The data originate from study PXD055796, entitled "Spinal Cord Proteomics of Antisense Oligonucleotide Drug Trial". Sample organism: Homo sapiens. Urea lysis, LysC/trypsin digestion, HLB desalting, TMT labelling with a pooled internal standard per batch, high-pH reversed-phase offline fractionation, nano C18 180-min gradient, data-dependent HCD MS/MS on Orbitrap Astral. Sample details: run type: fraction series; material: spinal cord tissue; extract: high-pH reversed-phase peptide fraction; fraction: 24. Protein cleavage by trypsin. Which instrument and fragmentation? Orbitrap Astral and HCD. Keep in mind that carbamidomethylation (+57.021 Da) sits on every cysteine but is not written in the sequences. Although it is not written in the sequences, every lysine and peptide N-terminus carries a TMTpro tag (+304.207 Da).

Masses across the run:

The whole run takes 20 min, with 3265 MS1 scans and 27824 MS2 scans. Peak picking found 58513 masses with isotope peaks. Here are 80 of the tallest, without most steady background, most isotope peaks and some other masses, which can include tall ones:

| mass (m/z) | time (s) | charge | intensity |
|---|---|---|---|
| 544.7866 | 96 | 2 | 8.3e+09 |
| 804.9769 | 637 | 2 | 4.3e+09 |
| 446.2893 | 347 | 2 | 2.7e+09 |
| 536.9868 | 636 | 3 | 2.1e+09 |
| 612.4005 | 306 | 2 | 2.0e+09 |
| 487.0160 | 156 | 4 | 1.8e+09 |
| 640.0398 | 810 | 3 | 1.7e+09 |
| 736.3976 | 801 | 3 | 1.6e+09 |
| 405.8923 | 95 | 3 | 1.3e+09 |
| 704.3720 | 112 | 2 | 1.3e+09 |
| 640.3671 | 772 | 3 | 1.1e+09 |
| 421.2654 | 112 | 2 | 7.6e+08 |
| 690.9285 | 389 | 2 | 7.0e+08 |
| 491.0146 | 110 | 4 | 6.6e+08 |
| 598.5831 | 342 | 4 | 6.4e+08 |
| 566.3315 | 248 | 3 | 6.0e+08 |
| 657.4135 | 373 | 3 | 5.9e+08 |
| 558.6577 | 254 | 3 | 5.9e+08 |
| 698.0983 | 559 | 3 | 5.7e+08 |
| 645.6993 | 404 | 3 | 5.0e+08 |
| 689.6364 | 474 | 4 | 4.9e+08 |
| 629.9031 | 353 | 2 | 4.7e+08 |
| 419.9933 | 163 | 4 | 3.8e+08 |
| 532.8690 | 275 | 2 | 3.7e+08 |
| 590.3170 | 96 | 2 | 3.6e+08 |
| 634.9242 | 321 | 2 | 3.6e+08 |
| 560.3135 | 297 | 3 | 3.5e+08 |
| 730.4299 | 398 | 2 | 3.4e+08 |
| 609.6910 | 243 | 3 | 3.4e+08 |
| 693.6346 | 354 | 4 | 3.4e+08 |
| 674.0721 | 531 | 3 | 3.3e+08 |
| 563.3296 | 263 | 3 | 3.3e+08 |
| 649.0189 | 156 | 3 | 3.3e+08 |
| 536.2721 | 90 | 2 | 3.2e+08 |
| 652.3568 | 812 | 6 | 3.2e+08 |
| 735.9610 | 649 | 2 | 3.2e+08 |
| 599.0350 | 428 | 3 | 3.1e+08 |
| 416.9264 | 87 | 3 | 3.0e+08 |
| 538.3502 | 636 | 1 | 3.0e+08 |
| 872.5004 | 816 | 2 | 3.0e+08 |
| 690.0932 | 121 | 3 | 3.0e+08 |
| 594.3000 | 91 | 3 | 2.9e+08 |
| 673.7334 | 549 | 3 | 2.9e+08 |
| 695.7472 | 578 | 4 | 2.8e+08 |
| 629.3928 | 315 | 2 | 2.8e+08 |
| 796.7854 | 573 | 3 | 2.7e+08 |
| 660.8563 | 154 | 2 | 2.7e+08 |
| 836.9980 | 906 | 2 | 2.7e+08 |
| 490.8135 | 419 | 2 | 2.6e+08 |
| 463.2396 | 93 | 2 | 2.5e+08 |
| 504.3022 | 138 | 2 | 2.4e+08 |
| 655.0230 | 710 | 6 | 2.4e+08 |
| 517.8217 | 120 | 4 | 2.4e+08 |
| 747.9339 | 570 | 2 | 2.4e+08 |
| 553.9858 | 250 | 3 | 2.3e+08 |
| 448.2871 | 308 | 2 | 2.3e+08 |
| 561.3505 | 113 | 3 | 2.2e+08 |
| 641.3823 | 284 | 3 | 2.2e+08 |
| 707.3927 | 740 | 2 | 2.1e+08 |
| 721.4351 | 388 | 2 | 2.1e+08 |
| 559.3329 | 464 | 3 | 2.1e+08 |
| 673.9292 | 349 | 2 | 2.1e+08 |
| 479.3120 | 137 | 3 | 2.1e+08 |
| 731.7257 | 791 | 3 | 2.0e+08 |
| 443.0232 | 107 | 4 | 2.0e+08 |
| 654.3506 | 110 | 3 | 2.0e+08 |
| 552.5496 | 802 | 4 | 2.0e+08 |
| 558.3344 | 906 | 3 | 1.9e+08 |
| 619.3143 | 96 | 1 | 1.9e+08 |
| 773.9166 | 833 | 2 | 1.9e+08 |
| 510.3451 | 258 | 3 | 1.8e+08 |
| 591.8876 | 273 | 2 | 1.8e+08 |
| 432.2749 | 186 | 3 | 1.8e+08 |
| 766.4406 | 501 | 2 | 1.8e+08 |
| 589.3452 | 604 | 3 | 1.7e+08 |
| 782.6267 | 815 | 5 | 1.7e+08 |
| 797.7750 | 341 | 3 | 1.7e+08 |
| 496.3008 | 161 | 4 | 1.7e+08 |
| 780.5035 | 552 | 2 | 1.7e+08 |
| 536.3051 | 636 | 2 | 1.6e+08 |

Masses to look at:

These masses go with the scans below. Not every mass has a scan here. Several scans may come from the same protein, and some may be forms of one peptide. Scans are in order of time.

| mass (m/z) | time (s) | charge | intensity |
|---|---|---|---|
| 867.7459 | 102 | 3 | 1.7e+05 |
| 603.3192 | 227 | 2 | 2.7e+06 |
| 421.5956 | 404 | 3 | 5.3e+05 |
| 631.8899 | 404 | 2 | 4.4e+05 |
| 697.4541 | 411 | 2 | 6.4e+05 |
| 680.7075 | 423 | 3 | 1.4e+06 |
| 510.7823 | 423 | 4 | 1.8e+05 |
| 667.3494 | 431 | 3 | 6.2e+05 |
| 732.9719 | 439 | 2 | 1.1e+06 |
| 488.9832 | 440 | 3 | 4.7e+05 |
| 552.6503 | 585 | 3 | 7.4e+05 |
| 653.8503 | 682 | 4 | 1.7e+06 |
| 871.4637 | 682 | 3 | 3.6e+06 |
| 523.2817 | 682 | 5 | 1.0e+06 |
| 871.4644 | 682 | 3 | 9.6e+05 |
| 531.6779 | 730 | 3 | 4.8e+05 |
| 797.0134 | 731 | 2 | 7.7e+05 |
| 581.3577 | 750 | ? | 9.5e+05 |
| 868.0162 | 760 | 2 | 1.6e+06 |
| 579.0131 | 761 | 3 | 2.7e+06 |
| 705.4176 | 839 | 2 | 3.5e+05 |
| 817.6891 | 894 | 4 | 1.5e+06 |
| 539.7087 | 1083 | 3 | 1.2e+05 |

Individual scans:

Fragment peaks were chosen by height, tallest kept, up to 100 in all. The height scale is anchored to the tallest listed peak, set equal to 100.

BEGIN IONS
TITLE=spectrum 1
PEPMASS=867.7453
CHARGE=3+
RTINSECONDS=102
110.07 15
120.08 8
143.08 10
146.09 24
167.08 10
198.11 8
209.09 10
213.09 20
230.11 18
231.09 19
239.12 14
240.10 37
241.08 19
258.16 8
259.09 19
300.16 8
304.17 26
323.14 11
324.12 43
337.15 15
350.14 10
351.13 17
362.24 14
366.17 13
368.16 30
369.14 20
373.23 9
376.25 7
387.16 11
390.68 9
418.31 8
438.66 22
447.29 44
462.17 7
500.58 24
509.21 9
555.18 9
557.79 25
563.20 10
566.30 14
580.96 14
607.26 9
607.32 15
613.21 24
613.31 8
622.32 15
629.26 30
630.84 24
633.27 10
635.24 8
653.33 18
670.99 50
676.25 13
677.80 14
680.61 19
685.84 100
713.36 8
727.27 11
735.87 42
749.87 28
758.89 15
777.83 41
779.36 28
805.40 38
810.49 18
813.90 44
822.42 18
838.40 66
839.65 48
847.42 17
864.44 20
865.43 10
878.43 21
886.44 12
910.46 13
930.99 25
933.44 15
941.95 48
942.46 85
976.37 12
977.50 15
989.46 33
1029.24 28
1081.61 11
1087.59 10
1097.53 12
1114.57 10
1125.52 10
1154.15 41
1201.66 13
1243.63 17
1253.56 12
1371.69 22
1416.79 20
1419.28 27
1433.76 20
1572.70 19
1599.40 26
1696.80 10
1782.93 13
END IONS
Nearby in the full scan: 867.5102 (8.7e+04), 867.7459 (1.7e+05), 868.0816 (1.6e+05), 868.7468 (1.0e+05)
Explained peaks: 110.07 = imm H, 143.08 = y2-H2O, 376.25 = b1, 447.29 = b2, 557.79 = b7++, 607.32 = b3, 613.31 = b8-NH3++, 685.84 = b9++, 749.87 = b10++, 813.90 = b11++, 933.44 = y16++, 941.95 = b13++, 977.50 = b6, 989.46 = y17-NH3++, 1097.53 = b7-NH3, 1114.57 = b7
Top hit: AACEQLHQQQQQQQEETAAA
ID confidence: secure
Source protein: Transcriptional activator protein Pur-alpha (PURA, Q00577)

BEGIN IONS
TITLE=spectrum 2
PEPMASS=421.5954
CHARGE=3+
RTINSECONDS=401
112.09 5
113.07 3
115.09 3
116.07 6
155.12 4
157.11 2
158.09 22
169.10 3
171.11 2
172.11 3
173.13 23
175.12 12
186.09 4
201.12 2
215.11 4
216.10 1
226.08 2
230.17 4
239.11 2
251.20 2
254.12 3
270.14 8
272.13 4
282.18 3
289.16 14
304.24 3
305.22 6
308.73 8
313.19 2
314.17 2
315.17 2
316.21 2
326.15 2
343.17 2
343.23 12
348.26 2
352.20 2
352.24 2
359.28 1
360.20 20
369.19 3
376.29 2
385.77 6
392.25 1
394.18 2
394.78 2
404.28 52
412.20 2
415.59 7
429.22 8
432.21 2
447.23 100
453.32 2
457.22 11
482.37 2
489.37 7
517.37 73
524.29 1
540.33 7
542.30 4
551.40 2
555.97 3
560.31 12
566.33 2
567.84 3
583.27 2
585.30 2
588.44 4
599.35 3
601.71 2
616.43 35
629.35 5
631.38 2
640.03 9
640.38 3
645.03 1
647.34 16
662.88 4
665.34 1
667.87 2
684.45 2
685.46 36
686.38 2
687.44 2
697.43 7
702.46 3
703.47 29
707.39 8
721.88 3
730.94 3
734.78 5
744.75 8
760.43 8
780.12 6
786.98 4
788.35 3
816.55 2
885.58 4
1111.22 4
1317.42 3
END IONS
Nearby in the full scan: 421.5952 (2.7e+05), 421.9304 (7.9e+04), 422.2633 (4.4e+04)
Explained peaks: 112.09 = imm R-NH3, 157.11 = y1-H2O, 158.09 = y1-NH3, 173.13 = internal SL-CO, 175.12 = y1, 201.12 = internal SL, 215.11 = y2-NH3, 216.10 = internal SAG, 272.13 = y3-NH3, 289.16 = y3, 315.17 = y7-H2O++, 343.17 = y4-NH3, 360.20 = y4, 404.28 = b1, 415.59 = parent-H2O+++, 429.22 = y5-H2O, 447.23 = y5, 489.37 = a2, 517.37 = b2, 542.30 = y6-H2O, 560.31 = y6, 588.44 = a3, 616.43 = b3, 647.34 = y7, 685.46 = b4-H2O, 703.47 = b4, 816.55 = b5, 885.58 = b6-H2O
Top hit: VLVSLSAGGR
ID confidence: secure
Source protein: Annexin A4 (ANXA4, P09525)

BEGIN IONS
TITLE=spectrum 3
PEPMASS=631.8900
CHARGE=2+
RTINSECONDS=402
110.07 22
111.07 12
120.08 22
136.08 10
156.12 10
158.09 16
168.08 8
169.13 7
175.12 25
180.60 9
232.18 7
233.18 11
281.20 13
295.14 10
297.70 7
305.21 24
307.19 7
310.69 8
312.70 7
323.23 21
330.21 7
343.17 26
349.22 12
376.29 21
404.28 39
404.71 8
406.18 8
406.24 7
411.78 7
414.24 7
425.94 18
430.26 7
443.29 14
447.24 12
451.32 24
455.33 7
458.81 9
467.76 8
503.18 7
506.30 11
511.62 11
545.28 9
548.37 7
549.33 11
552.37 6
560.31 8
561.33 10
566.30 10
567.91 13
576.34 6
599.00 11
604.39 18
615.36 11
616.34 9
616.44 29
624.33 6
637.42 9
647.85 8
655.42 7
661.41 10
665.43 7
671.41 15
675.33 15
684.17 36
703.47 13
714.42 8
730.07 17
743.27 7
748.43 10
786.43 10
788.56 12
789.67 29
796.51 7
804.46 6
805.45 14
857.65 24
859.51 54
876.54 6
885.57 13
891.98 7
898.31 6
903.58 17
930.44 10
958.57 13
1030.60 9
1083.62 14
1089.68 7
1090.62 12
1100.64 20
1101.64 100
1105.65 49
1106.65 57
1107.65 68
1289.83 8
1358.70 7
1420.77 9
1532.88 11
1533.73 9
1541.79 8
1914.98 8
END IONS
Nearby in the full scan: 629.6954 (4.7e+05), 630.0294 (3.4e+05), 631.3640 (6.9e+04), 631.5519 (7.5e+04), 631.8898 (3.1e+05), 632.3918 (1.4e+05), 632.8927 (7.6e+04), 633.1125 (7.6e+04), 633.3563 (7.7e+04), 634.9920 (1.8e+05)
Same neutral mass as scan 2, in a different charge state and at about the same time. Shared peaks include that scan's b1, b3, b4, y1, y5 and y6.
Explained peaks: 158.09 = y1-NH3, 175.12 = y1, 305.21 = tag ion, 343.17 = y4-NH3, 376.29 = a1, 404.28 = b1, 447.24 = y5, 560.31 = y6, 616.44 = b3, 703.47 = b4, 859.51 = y9, 885.57 = b6-H2O, 903.58 = b6
Top hit: VLVSLSAGGR
ID confidence: secure
Source protein: Annexin A4 (ANXA4, P09525)

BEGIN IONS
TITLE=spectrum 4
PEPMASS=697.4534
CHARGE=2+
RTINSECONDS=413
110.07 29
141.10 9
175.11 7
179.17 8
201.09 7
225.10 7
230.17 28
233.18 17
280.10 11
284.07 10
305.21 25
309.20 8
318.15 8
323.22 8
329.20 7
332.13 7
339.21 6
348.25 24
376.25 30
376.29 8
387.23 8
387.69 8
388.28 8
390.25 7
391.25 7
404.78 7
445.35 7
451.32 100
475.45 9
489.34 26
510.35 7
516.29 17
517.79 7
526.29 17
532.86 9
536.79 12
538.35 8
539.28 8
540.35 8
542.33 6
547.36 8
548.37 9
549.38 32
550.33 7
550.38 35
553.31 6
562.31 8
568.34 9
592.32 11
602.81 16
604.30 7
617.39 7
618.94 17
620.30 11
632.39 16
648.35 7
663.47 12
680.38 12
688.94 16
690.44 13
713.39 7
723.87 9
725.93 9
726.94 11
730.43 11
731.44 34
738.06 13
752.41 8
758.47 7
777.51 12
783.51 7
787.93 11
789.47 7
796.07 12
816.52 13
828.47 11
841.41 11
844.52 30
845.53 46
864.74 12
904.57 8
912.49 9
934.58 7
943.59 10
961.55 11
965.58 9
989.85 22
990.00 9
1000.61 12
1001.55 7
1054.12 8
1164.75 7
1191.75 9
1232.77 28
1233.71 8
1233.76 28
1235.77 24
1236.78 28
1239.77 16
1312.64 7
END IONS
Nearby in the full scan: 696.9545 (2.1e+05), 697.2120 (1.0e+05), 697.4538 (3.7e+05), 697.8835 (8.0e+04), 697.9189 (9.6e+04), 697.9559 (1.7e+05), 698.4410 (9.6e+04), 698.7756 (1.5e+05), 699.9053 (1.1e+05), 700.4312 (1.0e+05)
Explained peaks: 305.21 = tag ion, 348.25 = a1, 376.25 = b1, 451.32 = y1, 489.34 = b2, 550.38 = y2, 617.39 = b3, 663.47 = y3, 688.94 = parent-NH3++, 731.44 = b4, 777.51 = y4, 816.52 = a5, 844.52 = b5, 943.59 = b6
Top hit: ALQNLVK
ID confidence: secure
Source protein: Importin subunit beta-1 (KPNB1, Q14974)

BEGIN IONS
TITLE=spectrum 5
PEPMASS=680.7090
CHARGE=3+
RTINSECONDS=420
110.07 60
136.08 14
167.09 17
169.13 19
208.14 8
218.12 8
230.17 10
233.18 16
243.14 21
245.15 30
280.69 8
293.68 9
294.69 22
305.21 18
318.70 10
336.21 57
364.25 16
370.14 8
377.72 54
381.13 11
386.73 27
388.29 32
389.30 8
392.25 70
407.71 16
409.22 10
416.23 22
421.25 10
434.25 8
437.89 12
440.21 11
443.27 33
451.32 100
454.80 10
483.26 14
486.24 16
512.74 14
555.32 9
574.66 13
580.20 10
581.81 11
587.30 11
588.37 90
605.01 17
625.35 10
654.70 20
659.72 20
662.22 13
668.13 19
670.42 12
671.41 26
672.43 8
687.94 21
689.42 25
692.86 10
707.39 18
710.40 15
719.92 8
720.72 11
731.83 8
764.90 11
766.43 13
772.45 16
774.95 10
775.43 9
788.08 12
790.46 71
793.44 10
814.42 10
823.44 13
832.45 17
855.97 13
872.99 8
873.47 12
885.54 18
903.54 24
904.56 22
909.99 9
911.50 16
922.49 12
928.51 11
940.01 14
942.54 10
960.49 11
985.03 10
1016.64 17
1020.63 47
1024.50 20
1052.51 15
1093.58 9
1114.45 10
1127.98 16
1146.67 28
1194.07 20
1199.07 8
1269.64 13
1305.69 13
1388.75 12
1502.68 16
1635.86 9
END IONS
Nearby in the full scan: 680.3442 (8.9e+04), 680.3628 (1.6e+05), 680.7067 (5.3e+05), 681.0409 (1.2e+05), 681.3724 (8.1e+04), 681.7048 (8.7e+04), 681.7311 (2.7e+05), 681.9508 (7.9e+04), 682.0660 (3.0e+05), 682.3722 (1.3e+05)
Explained peaks: 110.07 = imm H, 294.69 = y2++, 305.21 = tag ion, 364.25 = a1, 392.25 = b1, 451.32 = y1, 512.74 = y5++, 588.37 = b3, 671.41 = b4-H2O, 689.42 = b4, 772.45 = b5-H2O, 790.46 = b5, 885.54 = b6-H2O, 903.54 = b6, 960.49 = y5-CH4SO, 1016.64 = b7, 1024.50 = y5, 1305.69 = b9, 1388.75 = y9-CH4SO
Top hit: SPVTTLLECM(ox)HK
ID confidence: secure
Source protein: Double-stranded RNA-specific adenosine deaminase (ADAR, P55265)

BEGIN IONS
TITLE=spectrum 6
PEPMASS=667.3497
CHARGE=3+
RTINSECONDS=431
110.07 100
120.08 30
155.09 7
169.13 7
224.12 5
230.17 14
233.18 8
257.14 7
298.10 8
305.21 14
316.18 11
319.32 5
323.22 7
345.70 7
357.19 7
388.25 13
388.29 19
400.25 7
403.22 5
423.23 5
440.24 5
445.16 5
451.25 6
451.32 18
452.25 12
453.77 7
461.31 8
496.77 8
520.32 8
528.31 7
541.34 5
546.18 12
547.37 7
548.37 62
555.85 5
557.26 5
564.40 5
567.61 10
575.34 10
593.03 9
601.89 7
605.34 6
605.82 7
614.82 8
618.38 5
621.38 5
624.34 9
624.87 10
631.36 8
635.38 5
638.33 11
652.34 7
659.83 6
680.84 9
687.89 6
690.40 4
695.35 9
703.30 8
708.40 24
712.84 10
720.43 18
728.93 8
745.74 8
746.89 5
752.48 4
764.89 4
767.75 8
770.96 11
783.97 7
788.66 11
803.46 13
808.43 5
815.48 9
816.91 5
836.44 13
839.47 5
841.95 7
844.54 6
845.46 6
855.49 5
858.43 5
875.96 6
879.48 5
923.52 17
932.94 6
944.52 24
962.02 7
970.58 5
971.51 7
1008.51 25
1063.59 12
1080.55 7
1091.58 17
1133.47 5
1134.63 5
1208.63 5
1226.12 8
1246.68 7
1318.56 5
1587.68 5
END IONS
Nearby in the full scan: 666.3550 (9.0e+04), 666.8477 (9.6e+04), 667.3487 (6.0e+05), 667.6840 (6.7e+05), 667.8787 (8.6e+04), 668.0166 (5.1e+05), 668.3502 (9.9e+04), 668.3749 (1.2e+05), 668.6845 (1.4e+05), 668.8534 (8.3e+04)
Explained peaks: 110.07 = imm H, 120.08 = imm F, 305.21 = tag ion, 357.19 = internal WGL, 423.23 = y4++, 445.16 = internal FHC, 451.32 = y1, 452.25 = b1, 496.77 = y5++, 548.37 = y2, 631.36 = b3-CH4SO, 638.33 = b2, 690.40 = y3-H2O, 695.35 = b3, 708.40 = y3, 808.43 = b4, 815.48 = b5-CH4SO, 845.46 = y4, 879.48 = b5, 944.52 = b6-CH4SO, 1008.51 = b6, 1091.58 = b7-CH4SO
Top hit: M(ox)WGLAEFHCPK
ID confidence: secure
Source protein: Shiftless antiviral inhibitor of ribosomal frameshifting protein (SHFL, Q9NUL5)

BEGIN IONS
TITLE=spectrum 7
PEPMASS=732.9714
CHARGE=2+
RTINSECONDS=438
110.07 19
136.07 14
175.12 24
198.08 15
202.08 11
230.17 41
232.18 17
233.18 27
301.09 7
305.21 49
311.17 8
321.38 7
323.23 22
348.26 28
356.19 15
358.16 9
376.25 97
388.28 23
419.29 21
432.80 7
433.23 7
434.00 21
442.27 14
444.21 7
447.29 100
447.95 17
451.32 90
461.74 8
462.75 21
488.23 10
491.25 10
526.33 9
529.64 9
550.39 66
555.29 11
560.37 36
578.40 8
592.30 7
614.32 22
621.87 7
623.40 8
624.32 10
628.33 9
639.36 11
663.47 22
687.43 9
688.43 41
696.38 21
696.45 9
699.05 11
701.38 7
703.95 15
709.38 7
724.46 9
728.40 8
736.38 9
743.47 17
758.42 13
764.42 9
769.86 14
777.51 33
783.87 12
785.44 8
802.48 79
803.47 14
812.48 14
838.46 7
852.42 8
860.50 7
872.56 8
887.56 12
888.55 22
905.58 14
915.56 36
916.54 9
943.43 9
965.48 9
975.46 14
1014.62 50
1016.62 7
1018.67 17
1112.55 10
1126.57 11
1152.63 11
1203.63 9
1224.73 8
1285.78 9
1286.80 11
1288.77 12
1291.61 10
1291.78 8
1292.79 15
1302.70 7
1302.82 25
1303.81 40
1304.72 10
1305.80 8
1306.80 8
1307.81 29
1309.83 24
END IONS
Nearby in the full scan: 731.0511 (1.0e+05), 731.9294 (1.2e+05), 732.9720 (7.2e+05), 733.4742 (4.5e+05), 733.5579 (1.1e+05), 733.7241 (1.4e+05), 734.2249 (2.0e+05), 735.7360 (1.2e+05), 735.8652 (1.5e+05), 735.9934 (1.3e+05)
Compared with scan 4, this peptide measures about 71.04 Da heavier. Recurring here: that scan's b1, y1, y2, y3 and y4. Shifted by that mass: scan 4's b2 to 560.37 (b3 here), b3 to 688.43 (b4 here), b4 to 802.48 (b5 here), b5 to 915.56 (b6 here), b6 to 1014.62 (b7 here).
Explained peaks: 305.21 = tag ion, 348.26 = a1, 356.19 = internal LQN, 376.25 = b1, 419.29 = a2, 447.29 = b2, 451.32 = y1, 550.39 = y2, 560.37 = b3, 663.47 = y3, 688.43 = b4, 724.46 = parent-NH3++, 777.51 = y4, 785.44 = b5-NH3, 802.48 = b5, 887.56 = a6, 888.55 = y5-NH3, 905.58 = y5, 915.56 = b6, 1014.62 = b7, 1018.67 = y6
Top hit: AALQNLVK
ID confidence: secure
Source protein: Importin subunit beta-1 (KPNB1, Q14974)

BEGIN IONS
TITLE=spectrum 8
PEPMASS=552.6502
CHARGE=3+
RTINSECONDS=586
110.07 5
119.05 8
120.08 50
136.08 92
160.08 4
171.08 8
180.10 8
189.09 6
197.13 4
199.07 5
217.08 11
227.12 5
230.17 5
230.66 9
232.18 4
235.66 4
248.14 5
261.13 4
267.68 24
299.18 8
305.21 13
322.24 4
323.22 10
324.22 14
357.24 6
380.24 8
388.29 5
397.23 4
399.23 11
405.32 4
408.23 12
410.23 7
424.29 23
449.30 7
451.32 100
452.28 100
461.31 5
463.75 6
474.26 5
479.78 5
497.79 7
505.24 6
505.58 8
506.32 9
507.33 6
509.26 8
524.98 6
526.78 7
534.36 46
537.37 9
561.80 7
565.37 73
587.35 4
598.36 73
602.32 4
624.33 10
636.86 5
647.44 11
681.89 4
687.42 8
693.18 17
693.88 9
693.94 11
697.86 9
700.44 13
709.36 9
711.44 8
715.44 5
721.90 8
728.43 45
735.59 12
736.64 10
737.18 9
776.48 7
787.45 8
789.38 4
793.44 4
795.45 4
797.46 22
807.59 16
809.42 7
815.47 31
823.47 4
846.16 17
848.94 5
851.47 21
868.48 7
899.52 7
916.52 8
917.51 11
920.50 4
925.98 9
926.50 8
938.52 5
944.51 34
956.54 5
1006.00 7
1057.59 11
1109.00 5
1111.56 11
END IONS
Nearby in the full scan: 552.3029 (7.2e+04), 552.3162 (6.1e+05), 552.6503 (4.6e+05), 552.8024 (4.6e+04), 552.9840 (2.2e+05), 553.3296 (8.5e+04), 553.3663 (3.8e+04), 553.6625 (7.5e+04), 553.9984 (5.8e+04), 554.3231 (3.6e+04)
Explained peaks: 120.08 = imm F, 136.08 = imm Y, 189.09 = internal SE-CO, 199.07 = internal SE-H2O, 217.08 = internal SE, 261.13 = internal LM(ox), 305.21 = tag ion, 424.29 = a1, 451.32 = y1, 452.28 = b1, 534.36 = y2-CH4SO, 537.37 = a2, 565.37 = b2, 598.36 = y2, 647.44 = y3-CH4SO, 700.44 = a3, 711.44 = y3, 728.43 = b3, 776.48 = y4-CH4SO, 797.46 = b4-H2O, 815.47 = b4, 823.47 = y4-NH3, 926.50 = b5-H2O, 944.51 = b5, 1057.59 = b6
Top hit: FLYSELM(ox)K picked at isotope +1
ID confidence: secure
Source protein: Double-stranded RNA-specific adenosine deaminase (ADAR, P55265)

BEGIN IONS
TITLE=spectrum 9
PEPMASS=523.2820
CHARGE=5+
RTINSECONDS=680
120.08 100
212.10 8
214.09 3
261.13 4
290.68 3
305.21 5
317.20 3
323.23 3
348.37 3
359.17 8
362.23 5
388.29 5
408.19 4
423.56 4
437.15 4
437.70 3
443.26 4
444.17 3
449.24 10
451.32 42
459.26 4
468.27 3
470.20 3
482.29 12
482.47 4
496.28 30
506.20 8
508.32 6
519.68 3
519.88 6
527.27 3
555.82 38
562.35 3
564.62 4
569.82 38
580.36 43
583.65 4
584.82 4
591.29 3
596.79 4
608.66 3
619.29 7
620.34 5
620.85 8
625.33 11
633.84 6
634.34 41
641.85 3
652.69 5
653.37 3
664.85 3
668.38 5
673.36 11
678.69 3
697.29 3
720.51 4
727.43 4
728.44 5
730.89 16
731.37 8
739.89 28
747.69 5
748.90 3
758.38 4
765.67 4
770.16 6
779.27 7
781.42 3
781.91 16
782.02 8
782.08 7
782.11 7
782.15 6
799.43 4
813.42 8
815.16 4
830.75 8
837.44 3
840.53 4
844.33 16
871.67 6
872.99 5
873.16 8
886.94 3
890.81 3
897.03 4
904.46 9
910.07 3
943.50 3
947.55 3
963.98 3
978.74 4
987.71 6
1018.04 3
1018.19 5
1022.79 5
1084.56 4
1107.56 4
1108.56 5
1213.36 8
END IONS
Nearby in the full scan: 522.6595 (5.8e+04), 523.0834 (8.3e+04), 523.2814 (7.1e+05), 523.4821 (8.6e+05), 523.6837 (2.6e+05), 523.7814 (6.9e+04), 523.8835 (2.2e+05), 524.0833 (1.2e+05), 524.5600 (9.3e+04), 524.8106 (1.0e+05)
Explained peaks: 120.08 = imm F, 212.10 = internal PN, 261.13 = internal M(ox)L, 290.68 = y2++, 305.21 = tag ion, 359.17 = internal PNF, 362.23 = b3++, 408.19 = internal FM(ox)L, 451.32 = y1, 459.26 = b6-NH3++, 468.27 = b1, 496.28 = b7++, 506.20 = internal PNFM(ox), 519.68 = parent-H2O^5, 519.88 = parent-NH3^5, 562.35 = y2-H2O, 569.82 = b8++, 580.36 = y2, 619.29 = internal PNFM(ox)L, 625.33 = b9-H2O++, 634.34 = b9++, 664.85 = y8-NH3++, 673.36 = y8++, 727.43 = y3, 730.89 = b11-H2O++, 731.37 = b11-NH3++, 739.89 = b11++, 813.42 = b12++, 840.53 = y4, 886.94 = b13++, 943.50 = b14++
Top hit: YVRPGGGFEPNFM(ox)LFEK
ID confidence: secure
Source protein: Glutathione peroxidase 1 (GPX1, P07203)

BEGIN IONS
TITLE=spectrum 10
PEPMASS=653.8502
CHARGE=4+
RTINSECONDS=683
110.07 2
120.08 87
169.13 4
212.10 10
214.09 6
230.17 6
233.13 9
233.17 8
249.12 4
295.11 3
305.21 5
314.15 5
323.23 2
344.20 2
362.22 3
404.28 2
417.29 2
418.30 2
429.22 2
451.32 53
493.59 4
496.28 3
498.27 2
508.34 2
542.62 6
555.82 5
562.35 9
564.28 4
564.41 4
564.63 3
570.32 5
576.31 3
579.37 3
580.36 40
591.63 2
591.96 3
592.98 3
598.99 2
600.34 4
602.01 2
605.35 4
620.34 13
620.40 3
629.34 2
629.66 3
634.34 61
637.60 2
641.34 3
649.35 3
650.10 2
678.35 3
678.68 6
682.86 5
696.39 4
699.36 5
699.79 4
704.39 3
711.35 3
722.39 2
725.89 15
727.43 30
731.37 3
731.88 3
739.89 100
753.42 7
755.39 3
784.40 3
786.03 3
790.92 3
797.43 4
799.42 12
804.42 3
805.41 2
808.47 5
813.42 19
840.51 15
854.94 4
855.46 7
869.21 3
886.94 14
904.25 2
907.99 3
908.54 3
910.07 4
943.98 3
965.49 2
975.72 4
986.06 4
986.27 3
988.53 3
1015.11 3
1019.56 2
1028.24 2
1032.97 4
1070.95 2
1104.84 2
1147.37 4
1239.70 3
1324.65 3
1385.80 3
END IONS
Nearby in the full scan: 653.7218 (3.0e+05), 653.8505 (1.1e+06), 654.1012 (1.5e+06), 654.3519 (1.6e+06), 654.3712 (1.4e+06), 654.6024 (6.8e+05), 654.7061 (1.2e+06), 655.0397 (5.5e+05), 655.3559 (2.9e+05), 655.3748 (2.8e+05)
The same neutral mass as scan 9, at another charge and at about the same time. Shared peaks include scan 9's b9++, b11++, b12++, b13++, y1, y2, y3 and y4.
Explained peaks: 120.08 = imm F, 212.10 = internal PN, 295.11 = internal FM(ox), 305.21 = tag ion, 362.22 = b3++, 451.32 = y1, 496.28 = b7++, 562.35 = y2-H2O, 580.36 = y2, 634.34 = b9++, 649.35 = parent-H2O++++, 682.86 = b10++, 727.43 = y3, 731.37 = b11-NH3++, 731.88 = b11-NH3++ isotope, 739.89 = b11++, 804.42 = b12-H2O++, 813.42 = b12++, 840.51 = y4, 886.94 = b13++
Top hit: YVRPGGGFEPNFM(ox)LFEK
ID confidence: secure
Source protein: Glutathione peroxidase 1 (GPX1, P07203)

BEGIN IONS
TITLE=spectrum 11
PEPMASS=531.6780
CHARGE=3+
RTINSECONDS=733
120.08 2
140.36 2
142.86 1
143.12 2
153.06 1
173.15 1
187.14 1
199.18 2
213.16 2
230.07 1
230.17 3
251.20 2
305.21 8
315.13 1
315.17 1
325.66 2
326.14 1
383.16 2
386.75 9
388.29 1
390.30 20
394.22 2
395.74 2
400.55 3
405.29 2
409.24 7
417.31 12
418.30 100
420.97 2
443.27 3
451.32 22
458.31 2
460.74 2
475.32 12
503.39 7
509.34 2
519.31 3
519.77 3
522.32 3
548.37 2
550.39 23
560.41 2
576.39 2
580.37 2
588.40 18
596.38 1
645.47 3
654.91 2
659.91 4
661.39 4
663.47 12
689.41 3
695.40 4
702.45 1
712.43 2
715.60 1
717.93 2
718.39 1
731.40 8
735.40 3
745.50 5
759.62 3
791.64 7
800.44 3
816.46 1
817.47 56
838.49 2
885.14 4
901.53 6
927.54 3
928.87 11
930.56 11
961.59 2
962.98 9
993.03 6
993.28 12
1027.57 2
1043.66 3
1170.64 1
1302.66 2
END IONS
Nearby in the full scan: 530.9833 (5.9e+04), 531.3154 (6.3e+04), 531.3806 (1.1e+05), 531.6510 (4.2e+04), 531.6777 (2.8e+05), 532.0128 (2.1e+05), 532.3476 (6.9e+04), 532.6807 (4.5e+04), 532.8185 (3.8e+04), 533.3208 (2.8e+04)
Explained peaks: 213.16 = internal LV, 230.07 = internal ND, 305.21 = tag ion, 390.30 = a1, 418.30 = b1, 451.32 = y1, 475.32 = b2, 550.39 = y2, 560.41 = a3, 588.40 = b3, 663.47 = y3, 702.45 = b4, 800.44 = b5-NH3, 817.47 = b5, 930.56 = b6, 1043.66 = b7
Top hit: LGLNDILVK
ID confidence: secure
Source protein: Stonin-2 (STON2, Q8WXE9)

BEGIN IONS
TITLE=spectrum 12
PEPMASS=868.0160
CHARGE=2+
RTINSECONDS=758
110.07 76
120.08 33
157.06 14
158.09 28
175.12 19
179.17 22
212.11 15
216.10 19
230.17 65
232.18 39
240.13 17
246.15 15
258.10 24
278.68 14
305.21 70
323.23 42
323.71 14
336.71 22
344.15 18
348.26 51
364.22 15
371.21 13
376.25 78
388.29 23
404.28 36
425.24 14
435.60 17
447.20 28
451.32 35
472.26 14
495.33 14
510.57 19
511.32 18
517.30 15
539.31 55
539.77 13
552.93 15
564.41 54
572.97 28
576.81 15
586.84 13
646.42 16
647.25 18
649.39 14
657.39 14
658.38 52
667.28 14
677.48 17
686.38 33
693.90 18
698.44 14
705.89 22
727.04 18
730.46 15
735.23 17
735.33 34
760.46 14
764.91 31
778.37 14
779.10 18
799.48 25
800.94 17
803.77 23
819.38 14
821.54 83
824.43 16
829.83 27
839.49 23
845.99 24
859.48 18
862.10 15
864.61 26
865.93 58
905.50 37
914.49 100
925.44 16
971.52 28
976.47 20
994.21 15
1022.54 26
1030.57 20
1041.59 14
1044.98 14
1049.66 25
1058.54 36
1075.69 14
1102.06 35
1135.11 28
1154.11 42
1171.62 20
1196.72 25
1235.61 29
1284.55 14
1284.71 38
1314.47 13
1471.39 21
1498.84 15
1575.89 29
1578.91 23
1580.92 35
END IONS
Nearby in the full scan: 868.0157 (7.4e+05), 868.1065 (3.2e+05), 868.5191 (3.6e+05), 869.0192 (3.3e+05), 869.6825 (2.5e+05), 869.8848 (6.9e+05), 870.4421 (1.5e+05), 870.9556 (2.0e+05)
Explained peaks: 120.08 = imm F, 305.21 = tag ion, 348.26 = a1, 376.25 = b1, 451.32 = y1, 511.32 = a2, 539.31 = b2, 564.41 = y2, 658.38 = a3, 677.48 = y3, 686.38 = b3, 799.48 = b4, 821.54 = y5, 914.49 = b5, 971.52 = b6, 1049.66 = y7, 1058.54 = b7, 1171.62 = b8, 1196.72 = y8, 1284.71 = b9
Top hit: AYFLDGSLLK
ID confidence: secure
Source protein: Spectrin alpha chain, erythrocytic 1 (SPTA1, P02549)

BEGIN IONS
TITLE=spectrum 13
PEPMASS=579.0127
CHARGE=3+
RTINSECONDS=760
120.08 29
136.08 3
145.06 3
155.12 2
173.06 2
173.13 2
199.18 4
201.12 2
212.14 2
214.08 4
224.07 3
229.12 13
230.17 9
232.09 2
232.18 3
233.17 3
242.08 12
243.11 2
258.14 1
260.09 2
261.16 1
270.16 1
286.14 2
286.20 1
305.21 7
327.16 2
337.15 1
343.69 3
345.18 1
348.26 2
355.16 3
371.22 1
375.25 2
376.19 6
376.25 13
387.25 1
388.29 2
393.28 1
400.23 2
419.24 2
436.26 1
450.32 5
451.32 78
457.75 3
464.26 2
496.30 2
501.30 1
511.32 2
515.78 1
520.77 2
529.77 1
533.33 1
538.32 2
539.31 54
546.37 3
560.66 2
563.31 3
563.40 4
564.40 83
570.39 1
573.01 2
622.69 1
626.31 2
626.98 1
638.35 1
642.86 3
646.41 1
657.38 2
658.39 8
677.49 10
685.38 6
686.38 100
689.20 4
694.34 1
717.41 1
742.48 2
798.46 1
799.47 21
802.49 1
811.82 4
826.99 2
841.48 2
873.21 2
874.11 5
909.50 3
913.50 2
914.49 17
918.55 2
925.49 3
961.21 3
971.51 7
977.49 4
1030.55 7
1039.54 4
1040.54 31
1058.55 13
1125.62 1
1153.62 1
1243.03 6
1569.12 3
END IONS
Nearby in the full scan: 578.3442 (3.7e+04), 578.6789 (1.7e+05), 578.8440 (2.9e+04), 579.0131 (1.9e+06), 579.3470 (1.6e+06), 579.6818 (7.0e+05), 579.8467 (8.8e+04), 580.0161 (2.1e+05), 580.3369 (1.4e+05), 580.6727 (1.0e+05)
Same neutral mass as scan 12, at another charge and at about the same time. The peaks in common include that scan's b3, b4, b5, b6, b7, y1, y2 and y3.
Explained peaks: 120.08 = imm F, 136.08 = imm Y, 145.06 = internal GS, 173.06 = internal DG, 173.13 = internal SL-CO, 201.12 = internal SL, 229.12 = internal LD, 258.14 = internal GSL, 261.16 = internal FL, 286.14 = internal LDG, 305.21 = tag ion, 348.26 = a1, 376.19 = internal FLD, 376.25 = b1, 451.32 = y1, 511.32 = a2, 539.31 = b2, 564.40 = y2, 573.01 = parent-H2O+++, 658.39 = a3, 677.49 = y3, 686.38 = b3, 799.47 = b4, 914.49 = b5, 918.55 = y6-H2O, 971.51 = b6, 1030.55 = a7, 1040.54 = b7-H2O, 1058.55 = b7, 1153.62 = b8-H2O
Top hit: AYFLDGSLLK
ID confidence: secure
Source protein: Spectrin alpha chain, erythrocytic 1 (SPTA1, P02549)

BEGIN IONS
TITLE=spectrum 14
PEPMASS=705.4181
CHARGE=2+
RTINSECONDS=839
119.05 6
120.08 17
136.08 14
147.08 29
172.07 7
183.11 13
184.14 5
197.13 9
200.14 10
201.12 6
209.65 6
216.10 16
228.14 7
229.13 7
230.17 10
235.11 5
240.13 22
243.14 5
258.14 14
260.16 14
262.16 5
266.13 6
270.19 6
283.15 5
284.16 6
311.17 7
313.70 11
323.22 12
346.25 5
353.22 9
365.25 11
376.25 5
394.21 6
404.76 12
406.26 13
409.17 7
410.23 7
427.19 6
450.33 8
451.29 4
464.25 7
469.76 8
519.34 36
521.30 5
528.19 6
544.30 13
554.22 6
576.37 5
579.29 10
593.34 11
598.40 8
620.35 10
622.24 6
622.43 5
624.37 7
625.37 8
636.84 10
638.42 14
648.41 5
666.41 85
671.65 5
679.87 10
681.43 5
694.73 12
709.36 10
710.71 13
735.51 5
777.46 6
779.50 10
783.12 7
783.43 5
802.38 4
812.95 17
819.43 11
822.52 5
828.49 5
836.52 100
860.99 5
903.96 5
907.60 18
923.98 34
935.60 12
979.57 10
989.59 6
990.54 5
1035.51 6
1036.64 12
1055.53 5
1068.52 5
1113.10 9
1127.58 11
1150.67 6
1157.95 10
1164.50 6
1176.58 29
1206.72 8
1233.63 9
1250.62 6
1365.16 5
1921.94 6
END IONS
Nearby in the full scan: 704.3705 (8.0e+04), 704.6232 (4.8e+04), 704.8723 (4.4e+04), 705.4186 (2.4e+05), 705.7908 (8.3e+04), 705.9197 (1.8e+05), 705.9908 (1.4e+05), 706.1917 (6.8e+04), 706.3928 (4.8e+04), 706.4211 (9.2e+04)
Explained peaks: 120.08 = imm F, 147.08 = y1, 240.13 = internal GVT-H2O, 243.14 = y2-NH3, 258.14 = internal GVT, 260.16 = y2, 406.26 = b1, 519.34 = b2, 638.42 = a3, 648.41 = b3-H2O, 666.41 = b3, 779.50 = b4, 836.52 = b5, 1036.64 = b7, 1150.67 = b8
Top hit: TLFLGVTNLQ
ID confidence: secure
Source protein: Collagen alpha-1(XIV) chain (COL14A1, Q05707)

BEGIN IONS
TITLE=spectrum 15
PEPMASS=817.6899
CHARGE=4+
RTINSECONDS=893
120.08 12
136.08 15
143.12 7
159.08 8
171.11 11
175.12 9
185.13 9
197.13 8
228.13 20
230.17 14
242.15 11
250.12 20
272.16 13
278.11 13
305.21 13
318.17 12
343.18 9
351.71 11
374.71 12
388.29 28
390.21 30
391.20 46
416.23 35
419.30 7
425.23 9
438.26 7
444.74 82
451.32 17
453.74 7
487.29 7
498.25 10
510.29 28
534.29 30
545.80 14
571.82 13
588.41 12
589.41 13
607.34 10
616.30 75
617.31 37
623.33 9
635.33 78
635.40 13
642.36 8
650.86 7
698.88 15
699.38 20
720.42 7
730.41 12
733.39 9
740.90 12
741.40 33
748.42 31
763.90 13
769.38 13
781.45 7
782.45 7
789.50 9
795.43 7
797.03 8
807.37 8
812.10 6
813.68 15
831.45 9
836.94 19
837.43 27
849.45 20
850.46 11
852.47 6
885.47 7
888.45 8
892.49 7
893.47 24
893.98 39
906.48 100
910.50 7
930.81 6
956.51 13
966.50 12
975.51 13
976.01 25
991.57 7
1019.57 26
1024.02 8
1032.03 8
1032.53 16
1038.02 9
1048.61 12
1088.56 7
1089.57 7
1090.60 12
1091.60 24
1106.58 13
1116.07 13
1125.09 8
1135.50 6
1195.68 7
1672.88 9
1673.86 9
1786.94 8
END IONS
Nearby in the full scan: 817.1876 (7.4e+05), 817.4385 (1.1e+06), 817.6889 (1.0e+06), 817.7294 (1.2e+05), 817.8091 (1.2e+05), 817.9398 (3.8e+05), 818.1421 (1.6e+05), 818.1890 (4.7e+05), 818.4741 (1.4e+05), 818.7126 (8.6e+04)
Explained peaks: 120.08 = imm F, 136.08 = imm Y, 175.12 = y1, 242.15 = internal GLA, 272.16 = internal LTG, 305.21 = tag ion, 390.21 = y4, 391.20 = internal LNY, 534.29 = b3, 607.34 = a4, 616.30 = y6, 617.31 = b4-H2O, 635.33 = b4, 698.88 = y10++, 699.38 = y10++ isotope, 720.42 = a5, 730.41 = b5-H2O, 748.42 = b5, 781.45 = internal NSFK, 782.45 = internal NSFK isotope, 831.45 = b6-H2O, 836.94 = y12++, 893.47 = y13++, 893.98 = y13++ isotope, 906.48 = b7, 966.50 = y14-NH3++, 991.57 = a8, 1019.57 = b8, 1032.03 = y15++, 1032.53 = y15++ isotope, 1048.61 = y7, 1088.56 = y16++, 1090.60 = b9, 1091.60 = b9 isotope, 1195.68 = y8, 1672.88 = y12
Top hit: GGN(deam)TLTGLALNYIFENSFKPEAGSR picked at isotope +2
ID confidence: favoured
Source protein: Collagen alpha-1(XIV) chain (COL14A1, Q05707), if the peptide is right

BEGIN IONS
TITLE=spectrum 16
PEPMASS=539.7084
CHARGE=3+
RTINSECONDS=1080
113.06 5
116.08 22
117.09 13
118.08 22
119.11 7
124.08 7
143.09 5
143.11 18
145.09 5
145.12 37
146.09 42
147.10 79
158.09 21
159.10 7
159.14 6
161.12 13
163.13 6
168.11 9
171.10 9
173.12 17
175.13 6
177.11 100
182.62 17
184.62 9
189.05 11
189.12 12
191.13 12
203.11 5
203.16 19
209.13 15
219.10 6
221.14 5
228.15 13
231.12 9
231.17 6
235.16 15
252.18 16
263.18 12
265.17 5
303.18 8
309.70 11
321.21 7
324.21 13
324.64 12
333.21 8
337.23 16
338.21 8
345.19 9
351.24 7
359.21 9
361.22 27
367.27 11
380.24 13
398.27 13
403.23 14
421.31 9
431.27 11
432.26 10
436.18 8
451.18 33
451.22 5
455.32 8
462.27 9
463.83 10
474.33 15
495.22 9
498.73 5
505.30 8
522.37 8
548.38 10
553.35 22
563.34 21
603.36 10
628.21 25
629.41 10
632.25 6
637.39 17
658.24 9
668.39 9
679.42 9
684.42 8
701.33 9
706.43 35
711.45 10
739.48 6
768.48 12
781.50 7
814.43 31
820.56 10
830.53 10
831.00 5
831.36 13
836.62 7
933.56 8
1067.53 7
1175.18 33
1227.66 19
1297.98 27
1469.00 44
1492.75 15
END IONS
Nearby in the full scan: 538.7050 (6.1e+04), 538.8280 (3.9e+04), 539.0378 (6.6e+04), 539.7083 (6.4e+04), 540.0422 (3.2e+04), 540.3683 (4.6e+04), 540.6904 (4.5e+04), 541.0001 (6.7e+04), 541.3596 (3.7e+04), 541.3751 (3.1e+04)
Explained peaks: no assignments
Top hit: unknown

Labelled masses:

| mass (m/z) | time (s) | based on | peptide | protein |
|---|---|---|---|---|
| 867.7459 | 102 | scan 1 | AACEQLHQQQQQQQEETAAA | PURA |
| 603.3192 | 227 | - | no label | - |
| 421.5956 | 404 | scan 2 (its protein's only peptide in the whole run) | VLVSLSAGGR | ANXA4 (rests on one peptide) |
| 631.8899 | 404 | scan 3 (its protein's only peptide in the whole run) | VLVSLSAGGR | ANXA4 (rests on one peptide) |
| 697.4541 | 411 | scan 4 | ALQNLVK | KPNB1 |
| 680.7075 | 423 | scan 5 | SPVTTLLECM(ox)HK | ADAR |
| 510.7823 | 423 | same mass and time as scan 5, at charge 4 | SPVTTLLECM(ox)HK | ADAR |
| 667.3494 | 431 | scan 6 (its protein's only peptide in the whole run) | M(ox)WGLAEFHCPK | SHFL (rests on one peptide) |
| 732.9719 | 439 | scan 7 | AALQNLVK | KPNB1 |
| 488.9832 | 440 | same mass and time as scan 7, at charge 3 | AALQNLVK | KPNB1 |
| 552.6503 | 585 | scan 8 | FLYSELM(ox)K picked at isotope +1 | ADAR |
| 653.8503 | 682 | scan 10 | YVRPGGGFEPNFM(ox)LFEK | GPX1 |
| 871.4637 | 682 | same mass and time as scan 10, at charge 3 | YVRPGGGFEPNFM(ox)LFEK | GPX1 |
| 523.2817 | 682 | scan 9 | YVRPGGGFEPNFM(ox)LFEK | GPX1 |
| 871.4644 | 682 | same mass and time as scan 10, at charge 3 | YVRPGGGFEPNFM(ox)LFEK | GPX1 |
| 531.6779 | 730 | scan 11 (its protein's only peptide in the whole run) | LGLNDILVK | STON2 (rests on one peptide) |
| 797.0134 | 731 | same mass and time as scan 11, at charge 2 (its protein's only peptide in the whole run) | LGLNDILVK | STON2 (rests on one peptide) |
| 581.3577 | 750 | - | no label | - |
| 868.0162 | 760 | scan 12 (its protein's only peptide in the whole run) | AYFLDGSLLK | SPTA1 (rests on one peptide) |
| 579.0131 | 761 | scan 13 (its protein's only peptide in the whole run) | AYFLDGSLLK | SPTA1 (rests on one peptide) |
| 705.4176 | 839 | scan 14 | TLFLGVTNLQ | COL14A1 |
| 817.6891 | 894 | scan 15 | GGN(deam)TLTGLALNYIFENSFKPEAGSR picked at isotope +2 (uncertain) | COL14A1, if the peptide is right |
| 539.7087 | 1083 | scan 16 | no label | - |

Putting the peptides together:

- Scans 4 and 7: 2 peptides of Importin subunit beta-1 (KPNB1, Q14974). These scans cover residues 236-243 of its 876 residues.
- Scans 5 and 8: 2 peptides of Double-stranded RNA-specific adenosine deaminase (ADAR, P55265). These scans cover residues 614-625 and 922-929 of its 1226 residues.